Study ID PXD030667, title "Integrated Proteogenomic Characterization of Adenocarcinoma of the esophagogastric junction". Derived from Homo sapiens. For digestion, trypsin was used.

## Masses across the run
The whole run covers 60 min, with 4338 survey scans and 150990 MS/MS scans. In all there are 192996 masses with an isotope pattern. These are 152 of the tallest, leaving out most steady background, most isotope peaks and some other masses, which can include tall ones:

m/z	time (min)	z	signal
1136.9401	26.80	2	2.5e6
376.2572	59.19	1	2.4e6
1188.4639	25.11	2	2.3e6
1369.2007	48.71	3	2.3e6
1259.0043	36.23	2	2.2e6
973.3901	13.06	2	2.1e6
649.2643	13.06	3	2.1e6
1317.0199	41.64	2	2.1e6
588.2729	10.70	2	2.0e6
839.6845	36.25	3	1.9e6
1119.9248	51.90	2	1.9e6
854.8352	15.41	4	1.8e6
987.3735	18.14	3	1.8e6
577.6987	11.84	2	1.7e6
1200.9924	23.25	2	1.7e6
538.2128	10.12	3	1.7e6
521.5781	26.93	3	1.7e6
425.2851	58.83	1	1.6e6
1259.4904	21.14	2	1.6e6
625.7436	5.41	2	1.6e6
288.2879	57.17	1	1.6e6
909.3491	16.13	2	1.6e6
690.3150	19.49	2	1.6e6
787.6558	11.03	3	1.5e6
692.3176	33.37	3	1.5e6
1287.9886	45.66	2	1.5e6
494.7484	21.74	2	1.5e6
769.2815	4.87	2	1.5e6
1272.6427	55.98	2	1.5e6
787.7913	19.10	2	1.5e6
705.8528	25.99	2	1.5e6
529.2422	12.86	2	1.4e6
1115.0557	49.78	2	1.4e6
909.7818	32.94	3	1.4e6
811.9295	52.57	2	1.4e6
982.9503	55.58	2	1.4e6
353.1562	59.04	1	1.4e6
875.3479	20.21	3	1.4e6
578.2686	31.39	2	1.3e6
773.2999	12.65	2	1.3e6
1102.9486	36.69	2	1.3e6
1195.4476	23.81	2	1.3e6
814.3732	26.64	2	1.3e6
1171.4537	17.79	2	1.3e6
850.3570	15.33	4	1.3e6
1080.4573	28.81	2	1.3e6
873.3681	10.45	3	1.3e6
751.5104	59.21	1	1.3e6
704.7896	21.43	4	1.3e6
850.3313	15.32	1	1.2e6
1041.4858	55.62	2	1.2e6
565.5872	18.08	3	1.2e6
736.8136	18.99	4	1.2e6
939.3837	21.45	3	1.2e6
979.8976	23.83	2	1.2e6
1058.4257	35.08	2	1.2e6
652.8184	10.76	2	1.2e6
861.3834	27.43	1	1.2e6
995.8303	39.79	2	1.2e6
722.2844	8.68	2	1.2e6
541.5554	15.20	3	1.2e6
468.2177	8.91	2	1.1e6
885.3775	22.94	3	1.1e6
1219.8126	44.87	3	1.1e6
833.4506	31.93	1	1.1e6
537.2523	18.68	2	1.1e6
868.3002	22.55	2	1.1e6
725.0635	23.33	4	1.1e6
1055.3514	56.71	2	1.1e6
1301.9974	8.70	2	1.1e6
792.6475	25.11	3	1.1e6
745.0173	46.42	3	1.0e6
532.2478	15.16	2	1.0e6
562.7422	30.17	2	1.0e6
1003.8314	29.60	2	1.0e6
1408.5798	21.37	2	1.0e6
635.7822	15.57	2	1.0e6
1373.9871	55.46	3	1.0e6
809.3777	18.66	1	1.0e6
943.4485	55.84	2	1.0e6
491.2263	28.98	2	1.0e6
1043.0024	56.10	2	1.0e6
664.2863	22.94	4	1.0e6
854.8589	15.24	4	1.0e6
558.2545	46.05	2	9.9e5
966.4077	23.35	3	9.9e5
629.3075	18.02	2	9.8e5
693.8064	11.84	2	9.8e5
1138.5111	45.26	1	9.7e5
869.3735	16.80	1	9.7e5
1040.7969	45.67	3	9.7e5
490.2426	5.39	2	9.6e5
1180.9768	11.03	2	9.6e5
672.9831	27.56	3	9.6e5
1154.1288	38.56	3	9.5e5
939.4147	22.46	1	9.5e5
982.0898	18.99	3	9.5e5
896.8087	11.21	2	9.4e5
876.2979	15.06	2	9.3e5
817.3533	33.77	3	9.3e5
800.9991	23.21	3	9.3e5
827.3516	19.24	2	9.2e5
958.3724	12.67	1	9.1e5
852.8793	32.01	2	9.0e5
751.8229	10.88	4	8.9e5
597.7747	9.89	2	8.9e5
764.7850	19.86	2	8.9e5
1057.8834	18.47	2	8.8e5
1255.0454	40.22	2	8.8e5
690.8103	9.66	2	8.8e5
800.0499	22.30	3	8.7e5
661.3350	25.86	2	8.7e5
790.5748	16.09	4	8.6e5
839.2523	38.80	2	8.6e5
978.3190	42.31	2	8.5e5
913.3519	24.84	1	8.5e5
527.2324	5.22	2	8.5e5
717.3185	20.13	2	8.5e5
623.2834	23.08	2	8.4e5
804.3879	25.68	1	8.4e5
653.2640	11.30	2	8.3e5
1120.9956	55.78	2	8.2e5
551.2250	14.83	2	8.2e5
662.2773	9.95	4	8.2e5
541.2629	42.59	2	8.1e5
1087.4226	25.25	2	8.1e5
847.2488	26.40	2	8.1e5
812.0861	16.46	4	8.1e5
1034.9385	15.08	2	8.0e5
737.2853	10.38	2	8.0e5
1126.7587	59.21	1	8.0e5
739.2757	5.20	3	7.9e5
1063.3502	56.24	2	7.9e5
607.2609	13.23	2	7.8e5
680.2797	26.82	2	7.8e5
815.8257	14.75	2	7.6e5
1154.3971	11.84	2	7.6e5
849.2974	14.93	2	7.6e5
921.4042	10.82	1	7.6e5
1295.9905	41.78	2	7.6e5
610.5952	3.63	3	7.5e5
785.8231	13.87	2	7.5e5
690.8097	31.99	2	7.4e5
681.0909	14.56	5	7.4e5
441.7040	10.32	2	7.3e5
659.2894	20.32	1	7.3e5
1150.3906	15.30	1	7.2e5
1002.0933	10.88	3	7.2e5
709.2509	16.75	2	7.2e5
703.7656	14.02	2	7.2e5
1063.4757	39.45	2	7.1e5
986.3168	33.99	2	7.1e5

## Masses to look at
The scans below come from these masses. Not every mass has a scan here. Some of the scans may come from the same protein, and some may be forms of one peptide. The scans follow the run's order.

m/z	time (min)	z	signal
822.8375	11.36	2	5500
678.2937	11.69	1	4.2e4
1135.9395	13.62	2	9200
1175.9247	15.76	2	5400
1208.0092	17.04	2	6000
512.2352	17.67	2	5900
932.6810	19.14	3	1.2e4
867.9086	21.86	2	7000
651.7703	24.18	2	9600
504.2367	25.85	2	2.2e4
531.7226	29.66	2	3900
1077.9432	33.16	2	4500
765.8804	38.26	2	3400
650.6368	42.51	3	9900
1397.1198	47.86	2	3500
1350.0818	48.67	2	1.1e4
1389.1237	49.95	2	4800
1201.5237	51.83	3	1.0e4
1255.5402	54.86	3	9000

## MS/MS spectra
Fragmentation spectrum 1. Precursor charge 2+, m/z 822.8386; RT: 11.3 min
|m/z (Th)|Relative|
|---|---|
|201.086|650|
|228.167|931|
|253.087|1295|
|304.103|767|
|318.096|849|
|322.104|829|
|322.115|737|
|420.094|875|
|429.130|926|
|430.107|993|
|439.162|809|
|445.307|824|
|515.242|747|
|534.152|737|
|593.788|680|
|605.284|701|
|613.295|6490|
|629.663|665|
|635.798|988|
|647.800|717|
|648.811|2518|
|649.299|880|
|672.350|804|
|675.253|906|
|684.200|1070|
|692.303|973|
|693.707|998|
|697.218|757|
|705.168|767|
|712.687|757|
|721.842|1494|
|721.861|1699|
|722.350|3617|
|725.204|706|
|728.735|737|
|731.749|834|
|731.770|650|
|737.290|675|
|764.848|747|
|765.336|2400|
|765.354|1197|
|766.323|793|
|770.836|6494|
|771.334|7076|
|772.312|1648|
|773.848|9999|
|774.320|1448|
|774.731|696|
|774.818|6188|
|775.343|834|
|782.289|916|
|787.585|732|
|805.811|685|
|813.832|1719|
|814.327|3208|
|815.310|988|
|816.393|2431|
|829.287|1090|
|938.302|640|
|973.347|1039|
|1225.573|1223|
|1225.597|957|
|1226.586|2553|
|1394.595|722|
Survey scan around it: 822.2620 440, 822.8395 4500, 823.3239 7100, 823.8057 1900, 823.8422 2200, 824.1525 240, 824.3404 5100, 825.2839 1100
Best hit: DHS(ph)PPSQGSPGNSAAR - 0.90
Source protein: Protein Dok-7 (DOK7, Q18PE1)
Interpreted peaks:
* 672.350 = y7
* 816.393 = y9
* 1225.597 = y13
* 613.295 = y13^2+
* 765.336 = y15^2+
* 420.094 = b3
* 829.287 = b7
* 973.347 = b9
* 647.800 = y14-H3PO4^2+
* 322.115 = b3-H3PO4
* 773.848 = parent-H3PO4^2+
* 813.832 = parent-H2O^2+
* 814.327 = parent-NH3^2+

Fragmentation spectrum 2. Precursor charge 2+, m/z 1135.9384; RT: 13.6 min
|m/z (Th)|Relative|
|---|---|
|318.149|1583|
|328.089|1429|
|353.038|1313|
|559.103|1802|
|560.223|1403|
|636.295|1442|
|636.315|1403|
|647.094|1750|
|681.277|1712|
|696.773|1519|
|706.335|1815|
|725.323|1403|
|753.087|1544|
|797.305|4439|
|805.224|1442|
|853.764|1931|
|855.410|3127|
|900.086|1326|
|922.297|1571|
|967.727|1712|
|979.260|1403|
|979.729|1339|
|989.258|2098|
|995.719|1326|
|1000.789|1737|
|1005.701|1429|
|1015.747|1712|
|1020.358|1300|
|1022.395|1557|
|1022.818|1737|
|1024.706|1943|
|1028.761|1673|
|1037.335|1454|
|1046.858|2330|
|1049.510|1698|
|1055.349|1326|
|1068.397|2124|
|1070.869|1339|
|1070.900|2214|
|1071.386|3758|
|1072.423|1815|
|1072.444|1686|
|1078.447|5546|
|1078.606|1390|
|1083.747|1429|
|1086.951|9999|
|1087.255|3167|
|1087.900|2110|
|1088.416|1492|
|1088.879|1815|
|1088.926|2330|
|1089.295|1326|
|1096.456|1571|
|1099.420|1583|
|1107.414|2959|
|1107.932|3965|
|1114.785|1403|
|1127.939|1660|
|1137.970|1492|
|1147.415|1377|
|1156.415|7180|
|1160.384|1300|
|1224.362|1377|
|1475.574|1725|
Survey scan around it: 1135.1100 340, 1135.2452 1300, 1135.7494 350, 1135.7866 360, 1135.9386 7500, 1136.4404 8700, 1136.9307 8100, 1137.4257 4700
Best hit: HLDGEEDGSS(ph)DQSQASGTTGGR - 0.40 / HLDGEEDGSSDQS(ph)QASGTTGGR - 0.10 / HLDGEEDGS(ph)SDQSQASGTTGGR - 0.05 / another sequence or form - 0.45
Positional isomers that this scan does not fully resolve.
Source protein: Melanoma-associated antigen D2 (MAGED2, Q9UNF1), if the peptide is right
Interpreted peaks for the first candidate:
* 706.335 = y8
* 1049.510 = y11
* 1475.574 = y15
* 681.277 = b6
* 1020.358 = b20^2+
* 1086.951 = parent-H3PO4^2+

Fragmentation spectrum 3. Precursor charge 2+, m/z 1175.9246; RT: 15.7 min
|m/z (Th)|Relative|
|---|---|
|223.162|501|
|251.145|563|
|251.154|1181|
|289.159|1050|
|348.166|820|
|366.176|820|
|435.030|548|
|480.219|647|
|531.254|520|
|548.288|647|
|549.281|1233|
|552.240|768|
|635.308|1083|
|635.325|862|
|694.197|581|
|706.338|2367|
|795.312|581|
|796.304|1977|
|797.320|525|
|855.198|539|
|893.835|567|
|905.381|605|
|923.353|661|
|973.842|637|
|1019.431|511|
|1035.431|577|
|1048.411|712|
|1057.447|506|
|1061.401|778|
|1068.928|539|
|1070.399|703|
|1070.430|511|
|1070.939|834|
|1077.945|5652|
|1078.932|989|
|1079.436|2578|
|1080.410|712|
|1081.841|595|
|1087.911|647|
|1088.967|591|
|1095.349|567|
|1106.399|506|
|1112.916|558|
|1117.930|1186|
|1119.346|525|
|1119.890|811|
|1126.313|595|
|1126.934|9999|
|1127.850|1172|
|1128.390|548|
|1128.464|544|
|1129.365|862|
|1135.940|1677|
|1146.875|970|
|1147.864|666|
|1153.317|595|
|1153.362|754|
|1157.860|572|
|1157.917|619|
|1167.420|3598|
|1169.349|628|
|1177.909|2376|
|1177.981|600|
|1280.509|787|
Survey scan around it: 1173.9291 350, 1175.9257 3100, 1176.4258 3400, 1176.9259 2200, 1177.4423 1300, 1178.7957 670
Best hit: HLDGEEDGSS(ph)DQS(ph)QASGTTGGR - 0.40 / HLDGEEDGS(ph)S(ph)DQSQASGTTGGR - 0.35 / HLDGEEDGS(ph)SDQS(ph)QASGTTGGR - 0.15
Positional isomers that this scan does not fully resolve.
Source protein: Melanoma-associated antigen D2 (MAGED2, Q9UNF1)
Interpreted peaks for the first candidate:
* 289.159 = y3
* 548.288 = y6
* 635.308 = y7
* 706.338 = y8
* 251.154 = b2
* 366.176 = b3
* 552.240 = b5
* 796.304 = b7
* 531.254 = y6-NH3
* 348.166 = b3-H2O
* 1126.934 = parent-H3PO4^2+
* 1167.420 = parent-NH3^2+

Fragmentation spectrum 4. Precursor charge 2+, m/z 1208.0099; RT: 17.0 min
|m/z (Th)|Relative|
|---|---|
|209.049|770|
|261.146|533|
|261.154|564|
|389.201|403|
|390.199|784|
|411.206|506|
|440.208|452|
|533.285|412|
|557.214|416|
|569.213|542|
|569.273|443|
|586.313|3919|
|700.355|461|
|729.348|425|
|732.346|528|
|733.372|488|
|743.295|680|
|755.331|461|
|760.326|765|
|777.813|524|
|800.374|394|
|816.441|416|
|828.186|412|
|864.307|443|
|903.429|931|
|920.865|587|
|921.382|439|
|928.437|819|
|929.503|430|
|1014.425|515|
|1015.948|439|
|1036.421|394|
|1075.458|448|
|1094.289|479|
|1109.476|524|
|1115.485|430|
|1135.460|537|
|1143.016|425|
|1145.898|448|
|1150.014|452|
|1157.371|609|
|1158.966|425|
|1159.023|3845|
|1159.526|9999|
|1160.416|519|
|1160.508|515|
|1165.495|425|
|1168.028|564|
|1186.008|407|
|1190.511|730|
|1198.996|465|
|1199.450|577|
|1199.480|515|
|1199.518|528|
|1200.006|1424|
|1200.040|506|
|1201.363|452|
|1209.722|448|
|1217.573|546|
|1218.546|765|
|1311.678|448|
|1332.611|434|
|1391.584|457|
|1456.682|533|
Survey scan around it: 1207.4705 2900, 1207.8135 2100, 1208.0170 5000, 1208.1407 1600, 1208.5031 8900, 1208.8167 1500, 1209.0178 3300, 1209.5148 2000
Best hit: S(ph)TVTGERQSGDGQESTEPVENK - 0.70 / STVTGERQS(ph)GDGQESTEPVENK - 0.15 / another sequence or form - 0.15
Positional isomers that this scan does not fully resolve.
Source protein: Protein CASC3 (CASC3, O15234)
Interpreted peaks for the first candidate:
* 261.154 = y2
* 390.199 = y3
* 586.313 = y5
* 903.429 = y8
* 1217.573 = y11
* 1332.611 = y12
* 1015.948 = y19-NH3^2+
* 921.382 = b8-H2O
* 928.437 = b9-H3PO4
* 1159.023 = parent-H3PO4^2+
* 1198.996 = parent-H2O^2+
* 1199.518 = parent-NH3^2+
* 1159.526 = parent-H3PO4^2+ M+1

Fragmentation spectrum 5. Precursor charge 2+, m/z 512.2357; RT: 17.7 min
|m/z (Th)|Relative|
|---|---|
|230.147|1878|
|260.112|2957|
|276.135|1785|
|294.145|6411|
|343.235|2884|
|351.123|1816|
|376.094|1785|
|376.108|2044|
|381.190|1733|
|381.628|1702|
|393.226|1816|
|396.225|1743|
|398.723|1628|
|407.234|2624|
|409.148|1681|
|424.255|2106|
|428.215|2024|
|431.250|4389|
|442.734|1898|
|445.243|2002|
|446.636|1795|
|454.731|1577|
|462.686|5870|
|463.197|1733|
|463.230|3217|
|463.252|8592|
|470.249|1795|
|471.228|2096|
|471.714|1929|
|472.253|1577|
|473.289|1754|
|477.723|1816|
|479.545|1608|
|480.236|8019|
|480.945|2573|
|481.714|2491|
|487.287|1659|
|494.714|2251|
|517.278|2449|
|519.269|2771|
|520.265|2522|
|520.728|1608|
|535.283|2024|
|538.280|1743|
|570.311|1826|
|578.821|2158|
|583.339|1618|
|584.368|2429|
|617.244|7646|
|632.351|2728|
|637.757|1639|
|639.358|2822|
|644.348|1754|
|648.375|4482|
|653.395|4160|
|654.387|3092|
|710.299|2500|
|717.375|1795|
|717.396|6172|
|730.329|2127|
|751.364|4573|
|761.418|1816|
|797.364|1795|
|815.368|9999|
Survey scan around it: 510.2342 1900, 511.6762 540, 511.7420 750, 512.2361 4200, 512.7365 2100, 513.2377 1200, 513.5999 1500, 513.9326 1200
Best hit: AHS(ph)IQIM(ox)K - 0.99
Source protein: Large ribosomal subunit protein eL20 (RPL18A, Q02543)
Interpreted peaks:
* 294.145 = y2
* 407.234 = y3
* 535.283 = y4
* 648.375 = y5
* 815.368 = y6
* 376.108 = b3
* 617.244 = b5
* 730.329 = b6
* 343.235 = y3-CH4SO
* 517.278 = y4-H2O
* 717.396 = y6-H3PO4
* 797.364 = y6-H2O
* 519.269 = b5-H3PO4
* 632.351 = b6-H3PO4
* 463.252 = parent-H3PO4^2+
* 480.236 = parent-CH4SO^2+
* 409.148 = int(S(ph)IQ)

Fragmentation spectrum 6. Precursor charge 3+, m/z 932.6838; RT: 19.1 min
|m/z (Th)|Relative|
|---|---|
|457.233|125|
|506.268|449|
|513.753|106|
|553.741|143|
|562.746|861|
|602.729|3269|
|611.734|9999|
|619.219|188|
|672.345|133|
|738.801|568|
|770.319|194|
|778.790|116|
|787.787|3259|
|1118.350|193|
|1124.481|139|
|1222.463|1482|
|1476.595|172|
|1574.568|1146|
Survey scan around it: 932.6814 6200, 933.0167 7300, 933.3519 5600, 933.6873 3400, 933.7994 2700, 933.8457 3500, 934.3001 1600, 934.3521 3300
Best hit: no peptide assigned

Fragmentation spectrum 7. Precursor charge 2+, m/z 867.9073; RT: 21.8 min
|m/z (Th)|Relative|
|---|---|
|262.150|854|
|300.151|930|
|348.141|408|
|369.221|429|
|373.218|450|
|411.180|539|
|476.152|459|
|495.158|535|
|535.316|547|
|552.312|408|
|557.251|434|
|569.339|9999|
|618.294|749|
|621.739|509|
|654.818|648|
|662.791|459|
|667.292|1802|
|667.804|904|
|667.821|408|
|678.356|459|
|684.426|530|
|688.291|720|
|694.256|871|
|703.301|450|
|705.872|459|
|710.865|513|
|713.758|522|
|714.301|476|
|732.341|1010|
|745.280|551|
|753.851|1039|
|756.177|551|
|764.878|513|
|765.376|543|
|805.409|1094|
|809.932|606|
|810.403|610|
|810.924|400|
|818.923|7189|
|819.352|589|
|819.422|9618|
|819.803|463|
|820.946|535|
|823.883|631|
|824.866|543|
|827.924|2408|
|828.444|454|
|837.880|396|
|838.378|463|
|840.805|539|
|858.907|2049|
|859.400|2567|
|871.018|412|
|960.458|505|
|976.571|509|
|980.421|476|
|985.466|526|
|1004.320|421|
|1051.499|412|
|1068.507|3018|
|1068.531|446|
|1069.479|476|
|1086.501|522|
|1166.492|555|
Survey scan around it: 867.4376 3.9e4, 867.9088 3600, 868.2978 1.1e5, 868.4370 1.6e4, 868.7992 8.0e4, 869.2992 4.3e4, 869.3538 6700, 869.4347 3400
Best hit: VEAEAGGSGART(ph)PPLSR - 0.90
Source protein: TSC22 domain family protein 4 (TSC22D4, Q9Y3Q8)
Interpreted peaks:
* 262.150 = y2
* 569.339 = y5
* 618.294 = y12^2+
* 753.851 = y15^2+
* 300.151 = b3
* 557.251 = b6
* 985.466 = b11
* 1166.492 = b12
* 552.312 = y5-NH3
* 732.341 = y6-H2O
* 960.458 = y8-NH3
* 411.180 = b4-H2O
* 1068.507 = b12-H3PO4
* 818.923 = parent-H3PO4^2+
* 858.907 = parent-H2O^2+
* 859.400 = parent-NH3^2+
* 819.422 = parent-H3PO4^2+ M+1

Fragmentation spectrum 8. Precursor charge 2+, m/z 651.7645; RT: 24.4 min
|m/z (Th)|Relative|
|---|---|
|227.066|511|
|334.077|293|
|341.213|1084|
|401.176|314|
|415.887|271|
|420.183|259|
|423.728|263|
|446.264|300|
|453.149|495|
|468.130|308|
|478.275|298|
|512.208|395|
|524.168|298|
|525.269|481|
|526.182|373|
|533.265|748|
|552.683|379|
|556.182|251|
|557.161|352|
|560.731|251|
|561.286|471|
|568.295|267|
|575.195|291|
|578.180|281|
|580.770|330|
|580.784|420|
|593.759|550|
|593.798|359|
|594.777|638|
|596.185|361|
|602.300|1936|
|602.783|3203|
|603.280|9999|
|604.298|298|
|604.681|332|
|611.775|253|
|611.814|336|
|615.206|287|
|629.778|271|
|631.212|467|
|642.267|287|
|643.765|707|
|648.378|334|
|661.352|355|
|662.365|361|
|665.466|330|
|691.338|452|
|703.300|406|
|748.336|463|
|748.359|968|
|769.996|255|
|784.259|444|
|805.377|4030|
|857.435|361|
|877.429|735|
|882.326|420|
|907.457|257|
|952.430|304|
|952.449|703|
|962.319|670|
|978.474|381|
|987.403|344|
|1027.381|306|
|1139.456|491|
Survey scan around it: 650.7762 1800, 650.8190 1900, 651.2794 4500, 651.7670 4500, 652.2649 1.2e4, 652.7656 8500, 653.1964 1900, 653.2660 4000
Best hit: (ac)-S(ph)DTSESGAGLTR - 0.85 / another sequence or form - 0.15
Source protein: Melanoma-associated antigen D2 (MAGED2, Q9UNF1)
Interpreted peaks:
* 446.264 = y4
* 661.352 = y7
* 877.429 = y9
* 978.474 = y10
* 227.066 = b2-H3PO4
* 631.212 = b6-H3PO4
* 602.783 = parent-H3PO4^2+

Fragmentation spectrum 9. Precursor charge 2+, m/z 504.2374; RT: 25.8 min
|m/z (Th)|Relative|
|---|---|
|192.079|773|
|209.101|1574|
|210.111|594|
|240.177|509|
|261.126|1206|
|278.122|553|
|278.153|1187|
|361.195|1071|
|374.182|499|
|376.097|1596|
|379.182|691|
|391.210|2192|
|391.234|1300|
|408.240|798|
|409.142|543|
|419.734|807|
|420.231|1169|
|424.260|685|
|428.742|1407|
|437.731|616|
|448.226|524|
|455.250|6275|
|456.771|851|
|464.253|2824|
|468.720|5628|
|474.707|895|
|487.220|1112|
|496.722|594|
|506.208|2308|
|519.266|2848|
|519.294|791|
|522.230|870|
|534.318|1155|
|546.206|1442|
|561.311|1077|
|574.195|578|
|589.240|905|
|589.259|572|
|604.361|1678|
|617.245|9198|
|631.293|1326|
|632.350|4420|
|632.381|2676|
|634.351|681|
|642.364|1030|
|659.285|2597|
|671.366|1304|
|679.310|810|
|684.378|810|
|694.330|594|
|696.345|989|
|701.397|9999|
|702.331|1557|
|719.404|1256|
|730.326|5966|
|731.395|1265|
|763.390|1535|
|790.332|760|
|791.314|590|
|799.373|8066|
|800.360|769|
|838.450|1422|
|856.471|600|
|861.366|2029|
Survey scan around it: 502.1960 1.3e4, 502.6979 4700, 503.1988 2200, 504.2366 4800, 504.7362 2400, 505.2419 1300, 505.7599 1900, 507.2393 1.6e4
Compared with scan 5, the neutral mass is about 16.00 Da lighter. The peaks in common include scan 5's b5 and b6. Shifted by that mass: scan 5's y2 to 278.153, y3 to 391.234, y4 to 519.294, y5 to 632.381, y6 to 799.373.
Best hit: AHS(ph)IQIMK - 0.99
Source protein: Large ribosomal subunit protein eL20 (RPL18A, Q02543)
Interpreted peaks:
* 278.153 = y2
* 391.234 = y3
* 519.294 = y4
* 632.381 = y5
* 799.373 = y6
* 468.720 = y7^2+
* 209.101 = b2
* 376.097 = b3
* 617.245 = b5
* 730.326 = b6
* 861.366 = b7
* 261.126 = y2-NH3
* 701.397 = y6-H3PO4
* 838.450 = y7-H3PO4
* 419.734 = y7-H3PO4^2+
* 278.122 = b3-H3PO4
* 391.210 = b4-H3PO4
* 519.266 = b5-H3PO4
* 632.350 = b6-H3PO4
* 763.390 = b7-H3PO4
* 702.331 = a6
* 455.250 = parent-H3PO4^2+
* 522.230 = int(S(ph)IQI)
* 546.206 = int(HS(ph)IQ)

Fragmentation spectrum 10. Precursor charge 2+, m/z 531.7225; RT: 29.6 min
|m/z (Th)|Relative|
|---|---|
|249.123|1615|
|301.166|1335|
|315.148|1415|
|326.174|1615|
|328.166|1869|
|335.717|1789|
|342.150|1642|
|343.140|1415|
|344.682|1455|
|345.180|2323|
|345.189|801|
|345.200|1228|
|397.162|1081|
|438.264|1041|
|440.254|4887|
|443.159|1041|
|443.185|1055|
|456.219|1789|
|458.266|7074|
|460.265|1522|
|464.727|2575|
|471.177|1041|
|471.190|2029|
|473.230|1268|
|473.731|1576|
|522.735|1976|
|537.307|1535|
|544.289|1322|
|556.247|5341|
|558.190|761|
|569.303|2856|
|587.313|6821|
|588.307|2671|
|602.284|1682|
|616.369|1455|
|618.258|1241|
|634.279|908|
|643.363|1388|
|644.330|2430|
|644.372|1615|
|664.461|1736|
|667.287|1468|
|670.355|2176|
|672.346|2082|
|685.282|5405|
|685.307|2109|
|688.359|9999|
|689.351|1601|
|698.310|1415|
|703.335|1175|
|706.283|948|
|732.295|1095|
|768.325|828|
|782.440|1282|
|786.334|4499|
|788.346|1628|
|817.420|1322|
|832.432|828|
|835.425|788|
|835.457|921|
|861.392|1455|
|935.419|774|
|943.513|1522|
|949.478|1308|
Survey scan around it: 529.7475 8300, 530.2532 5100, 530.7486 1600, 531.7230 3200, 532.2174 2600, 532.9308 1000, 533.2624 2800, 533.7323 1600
Best hit: EFTEITS(ph)R - 0.85 / EFTEIT(ph)SR - 0.10
Positional isomers that this scan does not fully resolve.
Source protein: SH3 domain-containing YSC84-like protein 1 (SH3YL1, Q96HL8)
Interpreted peaks for the first candidate:
* 443.159 = y3
* 556.247 = y4
* 685.282 = y5
* 786.334 = y6
* 345.189 = y3-H3PO4
* 458.266 = y4-H3PO4
* 587.313 = y5-H3PO4
* 667.287 = y5-H2O
* 688.359 = y6-H3PO4
* 768.325 = y6-H2O
* 344.682 = y6-H3PO4^2+
* 835.425 = y7-H3PO4
* 602.284 = b5-H2O
* 703.335 = b6-H2O
* 249.123 = a2

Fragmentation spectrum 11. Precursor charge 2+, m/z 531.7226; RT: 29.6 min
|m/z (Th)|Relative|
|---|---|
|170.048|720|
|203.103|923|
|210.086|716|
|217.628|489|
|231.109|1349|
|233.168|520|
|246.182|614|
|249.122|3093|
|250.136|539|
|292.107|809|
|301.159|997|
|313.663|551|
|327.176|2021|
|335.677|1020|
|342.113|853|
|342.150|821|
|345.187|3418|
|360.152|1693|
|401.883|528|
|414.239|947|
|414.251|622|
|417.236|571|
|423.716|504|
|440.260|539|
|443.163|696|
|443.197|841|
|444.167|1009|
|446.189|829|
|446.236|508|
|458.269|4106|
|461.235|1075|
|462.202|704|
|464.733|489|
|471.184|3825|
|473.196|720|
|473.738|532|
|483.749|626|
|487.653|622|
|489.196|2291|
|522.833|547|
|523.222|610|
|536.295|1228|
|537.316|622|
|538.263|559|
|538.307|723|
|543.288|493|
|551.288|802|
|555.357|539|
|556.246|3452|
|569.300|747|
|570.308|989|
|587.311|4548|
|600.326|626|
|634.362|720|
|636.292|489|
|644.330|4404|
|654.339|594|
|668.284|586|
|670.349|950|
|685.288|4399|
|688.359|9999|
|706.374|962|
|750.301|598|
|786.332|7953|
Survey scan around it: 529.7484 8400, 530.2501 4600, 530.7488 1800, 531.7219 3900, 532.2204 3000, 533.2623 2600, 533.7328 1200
The same precursor as scan 10 and at about the same time. Shared peaks include that scan's y3, y4, y5 and y6.
Best hit: EFTEITS(ph)R - 0.90 / EFTEIT(ph)SR - 0.10
Positional isomers that this scan does not fully resolve.
Source protein: SH3 domain-containing YSC84-like protein 1 (SH3YL1, Q96HL8)
Interpreted peaks for the first candidate:
* 342.113 = y2
* 443.163 = y3
* 556.246 = y4
* 685.288 = y5
* 786.332 = y6
* 345.187 = y3-H3PO4
* 458.269 = y4-H3PO4
* 587.311 = y5-H3PO4
* 688.359 = y6-H3PO4
* 360.152 = b3-H2O
* 489.196 = b4-H2O
* 249.122 = a2

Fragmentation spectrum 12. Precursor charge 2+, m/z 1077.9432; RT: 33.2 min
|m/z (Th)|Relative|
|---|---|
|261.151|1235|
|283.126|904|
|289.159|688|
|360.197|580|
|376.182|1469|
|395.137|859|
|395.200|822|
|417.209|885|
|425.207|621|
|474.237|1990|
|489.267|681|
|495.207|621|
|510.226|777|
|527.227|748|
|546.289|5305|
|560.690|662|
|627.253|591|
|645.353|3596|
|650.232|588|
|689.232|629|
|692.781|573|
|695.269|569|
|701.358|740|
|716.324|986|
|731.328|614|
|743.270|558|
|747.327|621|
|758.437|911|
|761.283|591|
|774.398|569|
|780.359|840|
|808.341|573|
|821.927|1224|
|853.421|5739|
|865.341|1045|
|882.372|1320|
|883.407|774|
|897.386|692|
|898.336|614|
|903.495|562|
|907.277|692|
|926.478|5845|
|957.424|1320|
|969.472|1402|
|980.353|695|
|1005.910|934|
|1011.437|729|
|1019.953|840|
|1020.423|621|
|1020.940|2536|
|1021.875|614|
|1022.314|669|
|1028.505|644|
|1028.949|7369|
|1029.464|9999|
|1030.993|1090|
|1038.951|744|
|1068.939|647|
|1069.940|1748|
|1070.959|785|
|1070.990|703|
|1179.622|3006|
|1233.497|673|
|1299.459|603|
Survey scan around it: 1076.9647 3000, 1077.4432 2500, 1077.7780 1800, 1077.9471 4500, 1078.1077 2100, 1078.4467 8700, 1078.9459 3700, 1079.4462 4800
Best hit: SGHLDS(ph)DDDSGSGSLVGIDNK - 0.90
Source protein: TSC22 domain family protein 4 (TSC22D4, Q9Y3Q8)
Interpreted peaks:
* 261.151 = y2
* 376.182 = y3
* 489.267 = y4
* 546.289 = y5
* 645.353 = y6
* 758.437 = y7
* 1005.910 = y19^2+
* 395.200 = b4
* 510.226 = b5
* 907.277 = b8
* 1022.314 = b9
* 731.328 = y15-NH3^2+
* 1299.459 = b14-H3PO4
* 650.232 = b14-H3PO4^2+
* 1028.949 = parent-H3PO4^2+
* 1068.939 = parent-H2O^2+

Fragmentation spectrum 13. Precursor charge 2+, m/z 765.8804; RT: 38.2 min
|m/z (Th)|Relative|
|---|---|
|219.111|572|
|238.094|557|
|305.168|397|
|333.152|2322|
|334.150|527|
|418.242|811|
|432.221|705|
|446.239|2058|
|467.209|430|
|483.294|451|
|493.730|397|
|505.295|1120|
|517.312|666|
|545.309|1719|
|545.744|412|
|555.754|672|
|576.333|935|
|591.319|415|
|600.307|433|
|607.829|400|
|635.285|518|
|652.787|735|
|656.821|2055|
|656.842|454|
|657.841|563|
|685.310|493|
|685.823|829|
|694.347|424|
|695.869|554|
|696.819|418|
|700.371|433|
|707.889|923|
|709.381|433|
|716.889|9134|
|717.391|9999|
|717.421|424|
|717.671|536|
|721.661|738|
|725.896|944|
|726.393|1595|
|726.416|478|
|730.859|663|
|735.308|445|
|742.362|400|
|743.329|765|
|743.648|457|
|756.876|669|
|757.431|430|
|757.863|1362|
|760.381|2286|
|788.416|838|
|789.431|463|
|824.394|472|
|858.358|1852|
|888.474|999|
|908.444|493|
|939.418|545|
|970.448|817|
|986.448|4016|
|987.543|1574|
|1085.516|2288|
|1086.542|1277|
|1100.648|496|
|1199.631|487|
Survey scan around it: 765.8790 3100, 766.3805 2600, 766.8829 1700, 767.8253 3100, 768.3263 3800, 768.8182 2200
Best hit: AFNLVKDS(ph)ATGLSK - 0.98
Source protein: Splicing factor U2AF 65 kDa subunit (U2AF2, P26368)
Interpreted peaks:
* 505.295 = y5
* 576.333 = y6
* 743.329 = y7
* 858.358 = y8
* 986.448 = y9
* 493.730 = y9^2+
* 1085.516 = y10
* 656.821 = y12^2+
* 219.111 = b2
* 333.152 = b3
* 446.239 = b4
* 545.309 = b5
* 788.416 = b7
* 760.381 = y8-H3PO4
* 888.474 = y9-H3PO4
* 987.543 = y10-H3PO4
* 1100.648 = y11-H3PO4
* 607.829 = y12-H3PO4^2+
* 555.754 = b10-NH3^2+
* 1086.542 = b11-H3PO4
* 1199.631 = b12-H3PO4
* 418.242 = a4
* 517.312 = a5
* 716.889 = parent-H3PO4^2+
* 756.876 = parent-H2O^2+
* 717.391 = parent-H3PO4^2+ M+1

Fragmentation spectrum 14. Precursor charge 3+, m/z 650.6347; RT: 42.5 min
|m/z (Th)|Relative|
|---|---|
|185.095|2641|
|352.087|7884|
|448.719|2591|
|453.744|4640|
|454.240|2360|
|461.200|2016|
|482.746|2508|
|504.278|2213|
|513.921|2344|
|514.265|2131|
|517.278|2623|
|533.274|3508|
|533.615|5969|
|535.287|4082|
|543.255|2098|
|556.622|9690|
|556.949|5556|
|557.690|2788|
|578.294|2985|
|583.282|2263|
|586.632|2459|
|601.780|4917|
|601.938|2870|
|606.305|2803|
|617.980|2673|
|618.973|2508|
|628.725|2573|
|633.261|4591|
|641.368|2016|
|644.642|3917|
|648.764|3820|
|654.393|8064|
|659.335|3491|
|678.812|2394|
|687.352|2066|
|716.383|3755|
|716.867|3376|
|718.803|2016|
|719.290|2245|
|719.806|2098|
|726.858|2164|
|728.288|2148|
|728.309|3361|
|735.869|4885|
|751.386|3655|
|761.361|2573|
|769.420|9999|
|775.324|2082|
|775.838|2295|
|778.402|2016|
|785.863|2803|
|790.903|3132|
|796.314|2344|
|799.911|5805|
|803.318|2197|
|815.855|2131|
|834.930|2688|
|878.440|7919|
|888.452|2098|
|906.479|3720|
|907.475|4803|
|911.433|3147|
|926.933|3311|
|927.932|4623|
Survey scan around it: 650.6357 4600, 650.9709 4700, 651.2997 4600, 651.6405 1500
Best hit: PSS(ph)PALYFTHDASLVHK - 0.80 / PS(ph)SPALYFTHDASLVHK - 0.20
Positional isomers that this scan does not fully resolve.
Source protein: TSC22 domain family protein 4 (TSC22D4, Q9Y3Q8)
Interpreted peaks for the first candidate:
* 654.393 = y6
* 769.420 = y7
* 906.479 = y8
* 453.744 = y8^2+
* 659.335 = y11^2+
* 751.386 = y13^2+
* 799.911 = y14^2+
* 533.615 = y14^3+
* 926.933 = y16^2+
* 185.095 = b2
* 352.087 = b3
* 633.261 = b6
* 796.314 = b7
* 648.764 = b11^2+
* 888.452 = y8-H2O
* 790.903 = y14-H2O^2+
* 535.287 = b6-H3PO4
* 678.812 = b13-H3PO4^2+
* 718.803 = b13-H2O^2+
* 775.324 = b14-H2O^2+
* 617.980 = parent-H3PO4^3+
* 644.642 = parent-H2O^3+

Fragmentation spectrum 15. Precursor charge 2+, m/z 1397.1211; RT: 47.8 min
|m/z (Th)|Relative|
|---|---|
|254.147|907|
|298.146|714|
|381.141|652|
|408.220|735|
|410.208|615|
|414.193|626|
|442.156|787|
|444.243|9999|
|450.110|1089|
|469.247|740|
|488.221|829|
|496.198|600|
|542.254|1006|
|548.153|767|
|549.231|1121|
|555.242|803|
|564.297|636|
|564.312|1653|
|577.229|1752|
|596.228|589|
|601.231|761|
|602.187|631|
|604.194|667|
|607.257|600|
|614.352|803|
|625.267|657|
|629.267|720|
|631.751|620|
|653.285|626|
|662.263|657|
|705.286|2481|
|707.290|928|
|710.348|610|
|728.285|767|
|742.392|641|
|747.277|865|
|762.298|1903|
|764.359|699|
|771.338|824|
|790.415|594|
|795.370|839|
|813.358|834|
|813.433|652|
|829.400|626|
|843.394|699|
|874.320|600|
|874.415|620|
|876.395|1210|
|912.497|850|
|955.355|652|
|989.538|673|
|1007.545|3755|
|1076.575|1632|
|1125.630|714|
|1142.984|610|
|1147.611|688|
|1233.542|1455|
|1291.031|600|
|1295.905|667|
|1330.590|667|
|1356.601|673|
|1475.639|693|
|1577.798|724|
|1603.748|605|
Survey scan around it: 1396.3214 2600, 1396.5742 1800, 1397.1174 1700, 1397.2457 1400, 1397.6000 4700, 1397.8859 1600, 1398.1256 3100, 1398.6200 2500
Best hit: M(ox)DSNIQGIENPGFEAS(ph)PPAQGIPEAK - 0.90
Source protein: V-type immunoglobulin domain-containing suppressor of T-cell activation (VSIR, Q9H7M9)
Interpreted peaks:
* 444.243 = y4
* 614.352 = y6
* 813.433 = y8
* 1007.545 = y10
* 577.229 = b5
* 705.286 = b6
* 762.298 = b7
* 989.538 = y10-H2O
* 1076.575 = y11-H3PO4
* 1147.611 = y12-H3PO4
* 1356.601 = y13-H2O
* 1577.798 = y16-H3PO4
* 829.400 = y16-H2O^2+
* 549.231 = a5
* 564.312 = int(PPAQGI)

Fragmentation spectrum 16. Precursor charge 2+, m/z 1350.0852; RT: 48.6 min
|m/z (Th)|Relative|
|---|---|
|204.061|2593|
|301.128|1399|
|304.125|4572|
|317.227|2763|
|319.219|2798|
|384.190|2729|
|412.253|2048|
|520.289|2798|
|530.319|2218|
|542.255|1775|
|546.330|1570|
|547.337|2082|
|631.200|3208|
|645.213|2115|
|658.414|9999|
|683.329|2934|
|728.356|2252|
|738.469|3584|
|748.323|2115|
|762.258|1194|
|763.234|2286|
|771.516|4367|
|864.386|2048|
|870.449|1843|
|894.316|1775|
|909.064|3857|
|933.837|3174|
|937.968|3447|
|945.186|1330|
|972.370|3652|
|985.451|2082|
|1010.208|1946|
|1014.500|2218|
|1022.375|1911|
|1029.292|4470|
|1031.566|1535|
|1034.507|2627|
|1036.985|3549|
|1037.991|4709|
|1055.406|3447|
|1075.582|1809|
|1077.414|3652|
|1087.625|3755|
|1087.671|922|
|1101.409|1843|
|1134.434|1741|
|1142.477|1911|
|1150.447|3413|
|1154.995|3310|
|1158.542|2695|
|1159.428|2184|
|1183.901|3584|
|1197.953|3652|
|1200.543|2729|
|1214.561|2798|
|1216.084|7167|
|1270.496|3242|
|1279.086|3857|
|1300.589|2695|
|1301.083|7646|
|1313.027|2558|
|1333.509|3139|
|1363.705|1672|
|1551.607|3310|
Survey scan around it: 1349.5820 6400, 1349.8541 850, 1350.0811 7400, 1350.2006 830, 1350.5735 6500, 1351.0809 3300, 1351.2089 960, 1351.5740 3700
Best hit: unknown

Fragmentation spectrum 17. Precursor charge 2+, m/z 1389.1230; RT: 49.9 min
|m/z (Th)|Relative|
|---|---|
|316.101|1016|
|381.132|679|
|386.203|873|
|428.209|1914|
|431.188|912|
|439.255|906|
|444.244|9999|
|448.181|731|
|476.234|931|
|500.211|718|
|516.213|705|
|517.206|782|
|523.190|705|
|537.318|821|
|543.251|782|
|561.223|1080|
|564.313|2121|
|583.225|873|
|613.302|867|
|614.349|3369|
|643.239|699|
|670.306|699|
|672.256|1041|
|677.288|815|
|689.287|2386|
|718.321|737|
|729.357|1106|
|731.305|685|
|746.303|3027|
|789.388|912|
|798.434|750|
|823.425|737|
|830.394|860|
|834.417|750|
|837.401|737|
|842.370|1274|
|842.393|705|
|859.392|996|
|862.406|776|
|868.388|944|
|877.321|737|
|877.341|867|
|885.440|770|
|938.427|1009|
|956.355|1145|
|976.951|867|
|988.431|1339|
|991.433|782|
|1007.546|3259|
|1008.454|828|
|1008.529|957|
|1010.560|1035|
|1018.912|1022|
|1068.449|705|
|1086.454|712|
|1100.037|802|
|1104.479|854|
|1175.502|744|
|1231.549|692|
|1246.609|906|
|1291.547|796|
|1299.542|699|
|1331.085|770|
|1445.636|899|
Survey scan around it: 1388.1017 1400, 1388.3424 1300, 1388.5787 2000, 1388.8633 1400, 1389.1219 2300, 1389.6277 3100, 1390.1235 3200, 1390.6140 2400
Against scan 15, this peptide measures about 16.00 Da lighter. The peaks in common include scan 15's y4, y6 and y10. Moved by the same mass: scan 15's b5 to 561.223, b6 to 689.287, b7 to 746.303.
Best hit: MDSNIQGIENPGFEAS(ph)PPAQGIPEAK - 0.90
Source protein: V-type immunoglobulin domain-containing suppressor of T-cell activation (VSIR, Q9H7M9)
Interpreted peaks:
* 444.244 = y4
* 614.349 = y6
* 1007.546 = y10
* 561.223 = b5
* 689.287 = b6
* 746.303 = b7
* 859.392 = b8
* 988.431 = b9
* 789.388 = y16-H3PO4^2+
* 316.101 = b3-H2O
* 672.256 = b6-NH3
* 842.370 = b8-NH3
* 428.209 = int(QGIE)
* 431.188 = int(PGFE)
* 564.313 = int(PPAQGI)

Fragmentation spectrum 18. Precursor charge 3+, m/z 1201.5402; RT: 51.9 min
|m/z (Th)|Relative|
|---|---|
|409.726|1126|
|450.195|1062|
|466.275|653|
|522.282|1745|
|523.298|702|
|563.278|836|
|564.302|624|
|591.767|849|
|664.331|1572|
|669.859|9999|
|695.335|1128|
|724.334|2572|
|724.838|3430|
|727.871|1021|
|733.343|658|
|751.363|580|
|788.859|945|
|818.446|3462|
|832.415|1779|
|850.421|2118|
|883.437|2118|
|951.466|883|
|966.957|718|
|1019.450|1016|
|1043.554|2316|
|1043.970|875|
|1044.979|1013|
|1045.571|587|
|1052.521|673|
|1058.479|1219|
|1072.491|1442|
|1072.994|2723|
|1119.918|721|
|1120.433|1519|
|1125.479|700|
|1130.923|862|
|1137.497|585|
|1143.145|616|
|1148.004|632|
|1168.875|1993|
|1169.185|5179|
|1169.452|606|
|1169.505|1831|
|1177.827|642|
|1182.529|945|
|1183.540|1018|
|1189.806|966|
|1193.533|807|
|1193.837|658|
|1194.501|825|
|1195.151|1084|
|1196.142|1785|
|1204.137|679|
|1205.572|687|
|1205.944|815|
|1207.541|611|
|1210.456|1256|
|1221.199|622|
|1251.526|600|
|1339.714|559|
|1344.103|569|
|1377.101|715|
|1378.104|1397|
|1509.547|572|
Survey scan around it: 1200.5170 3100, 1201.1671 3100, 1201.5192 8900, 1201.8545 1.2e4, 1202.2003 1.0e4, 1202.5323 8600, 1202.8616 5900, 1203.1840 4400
Best hit: SSFQITSVTTDYEGPGS(ph)PGASDPPTPQPPTGPPPR - 0.85 / another sequence or form - 0.15
Source protein: TSC22 domain family protein 4 (TSC22D4, Q9Y3Q8)
Interpreted peaks:
* 466.275 = y4
* 523.298 = y5
* 818.446 = y8
* 409.726 = y8^2+
* 1043.554 = y10
* 522.282 = y10^2+
* 669.859 = y13^2+
* 883.437 = y18^2+
* 966.957 = y19^2+
* 1043.970 = y21^2+
* 1072.491 = y22^2+
* 1377.101 = y27^2+
* 450.195 = b4
* 563.278 = b5
* 664.331 = b6
* 751.363 = b7
* 850.421 = b8
* 951.466 = b9
* 1052.521 = b10
* 564.302 = y11-NH3^2+
* 733.343 = b7-H2O
* 832.415 = b8-H2O
* 1168.875 = parent-H3PO4^3+
* 1072.994 = y22^2+ M+1

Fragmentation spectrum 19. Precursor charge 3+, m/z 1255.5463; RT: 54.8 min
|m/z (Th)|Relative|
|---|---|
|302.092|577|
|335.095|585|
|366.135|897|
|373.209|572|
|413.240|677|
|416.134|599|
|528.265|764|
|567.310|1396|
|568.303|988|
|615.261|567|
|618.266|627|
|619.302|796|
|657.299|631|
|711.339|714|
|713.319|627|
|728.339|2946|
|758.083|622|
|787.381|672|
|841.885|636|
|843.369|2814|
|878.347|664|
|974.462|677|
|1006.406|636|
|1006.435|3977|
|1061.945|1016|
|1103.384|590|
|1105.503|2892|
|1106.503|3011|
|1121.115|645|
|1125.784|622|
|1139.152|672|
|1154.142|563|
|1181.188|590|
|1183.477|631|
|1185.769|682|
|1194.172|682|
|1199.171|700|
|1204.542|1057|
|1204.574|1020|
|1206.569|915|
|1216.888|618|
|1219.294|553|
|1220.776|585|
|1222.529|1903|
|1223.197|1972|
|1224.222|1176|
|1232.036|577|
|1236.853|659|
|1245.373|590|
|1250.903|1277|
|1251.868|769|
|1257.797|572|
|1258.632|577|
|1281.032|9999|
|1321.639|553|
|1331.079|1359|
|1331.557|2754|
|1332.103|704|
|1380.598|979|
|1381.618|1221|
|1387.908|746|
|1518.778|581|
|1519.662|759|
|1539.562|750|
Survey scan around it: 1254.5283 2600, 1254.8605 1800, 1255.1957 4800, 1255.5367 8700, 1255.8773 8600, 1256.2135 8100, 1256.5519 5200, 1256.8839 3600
Best hit: GLLEDEADYVVPVEDNDENYIHPTESSS(ph)PPPEK - 0.45 / GLLEDEADYVVPVEDNDENYIHPTESS(ph)SPPPEK - 0.15 / GLLEDEADYVVPVEDNDENYIHPTES(ph)SSPPPEK - 0.15 / GLLEDEADYVVPVEDNDENY(ph)IHPTESSSPPPEK - 0.05 / another sequence or form - 0.20
Positional isomers that this scan does not fully resolve.
Source protein: B-cell linker protein (BLNK, Q8WV28)
Interpreted peaks for the first candidate:
* 373.209 = y3
* 567.310 = y5
* 618.266 = y11^2+
* 1281.032 = y22^2+
* 413.240 = b4
* 528.265 = b5
* 657.299 = b6
* 728.339 = b7
* 843.369 = b8
* 1006.435 = b9
* 1105.503 = b10
* 1204.574 = b11
* 1232.036 = y22-H3PO4^2+
* 1106.503 = b10 M+1

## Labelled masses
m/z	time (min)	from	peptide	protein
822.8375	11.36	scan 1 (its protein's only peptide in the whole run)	DHS(ph)PPSQGSPGNSAAR	DOK7 (rests on one peptide)
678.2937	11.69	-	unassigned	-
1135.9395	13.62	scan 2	HLDGEEDGSS(ph)DQSQASGTTGGR (only a guess)	MAGED2, if the peptide is right
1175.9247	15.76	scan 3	HLDGEEDGSS(ph)DQS(ph)QASGTTGGR (site uncertain)	MAGED2
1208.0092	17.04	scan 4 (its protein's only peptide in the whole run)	S(ph)TVTGERQSGDGQESTEPVENK (site uncertain)	CASC3 (rests on one peptide)
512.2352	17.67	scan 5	AHS(ph)IQIM(ox)K	RPL18A
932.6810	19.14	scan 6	unassigned	-
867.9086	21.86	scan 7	VEAEAGGSGART(ph)PPLSR	TSC22D4
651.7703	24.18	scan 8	(ac)-S(ph)DTSESGAGLTR	MAGED2
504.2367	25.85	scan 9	AHS(ph)IQIMK	RPL18A
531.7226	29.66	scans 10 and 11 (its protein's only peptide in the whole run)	EFTEITS(ph)R (site uncertain)	SH3YL1 (rests on one peptide)
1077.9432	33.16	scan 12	SGHLDS(ph)DDDSGSGSLVGIDNK	TSC22D4
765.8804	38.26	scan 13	AFNLVKDS(ph)ATGLSK	U2AF2
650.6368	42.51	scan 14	PSS(ph)PALYFTHDASLVHK (site uncertain)	TSC22D4
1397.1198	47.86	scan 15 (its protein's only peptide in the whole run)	M(ox)DSNIQGIENPGFEAS(ph)PPAQGIPEAK	VSIR (rests on one peptide)
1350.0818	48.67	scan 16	unassigned	-
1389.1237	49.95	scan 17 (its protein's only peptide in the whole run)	MDSNIQGIENPGFEAS(ph)PPAQGIPEAK	VSIR (rests on one peptide)
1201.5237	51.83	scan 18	SSFQITSVTTDYEGPGS(ph)PGASDPPTPQPPTGPPPR	TSC22D4
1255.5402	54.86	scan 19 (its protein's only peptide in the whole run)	GLLEDEADYVVPVEDNDENYIHPTESSS(ph)PPPEK (site uncertain)	BLNK (rests on one peptide)

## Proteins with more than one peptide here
- Scans 3 and 8: 2 peptides of Melanoma-associated antigen D2 (MAGED2, Q9UNF1). These scans cover residues 2-13 and 182-203 of its 606 residues. Scan 2 may belong here too.
- Scans 7, 12, 14 and 18: 4 peptides of TSC22 domain family protein 4 (TSC22D4, Q9Y3Q8). These scans cover residues 8-42, 218-234, 262-278 and 301-321 of its 395 residues.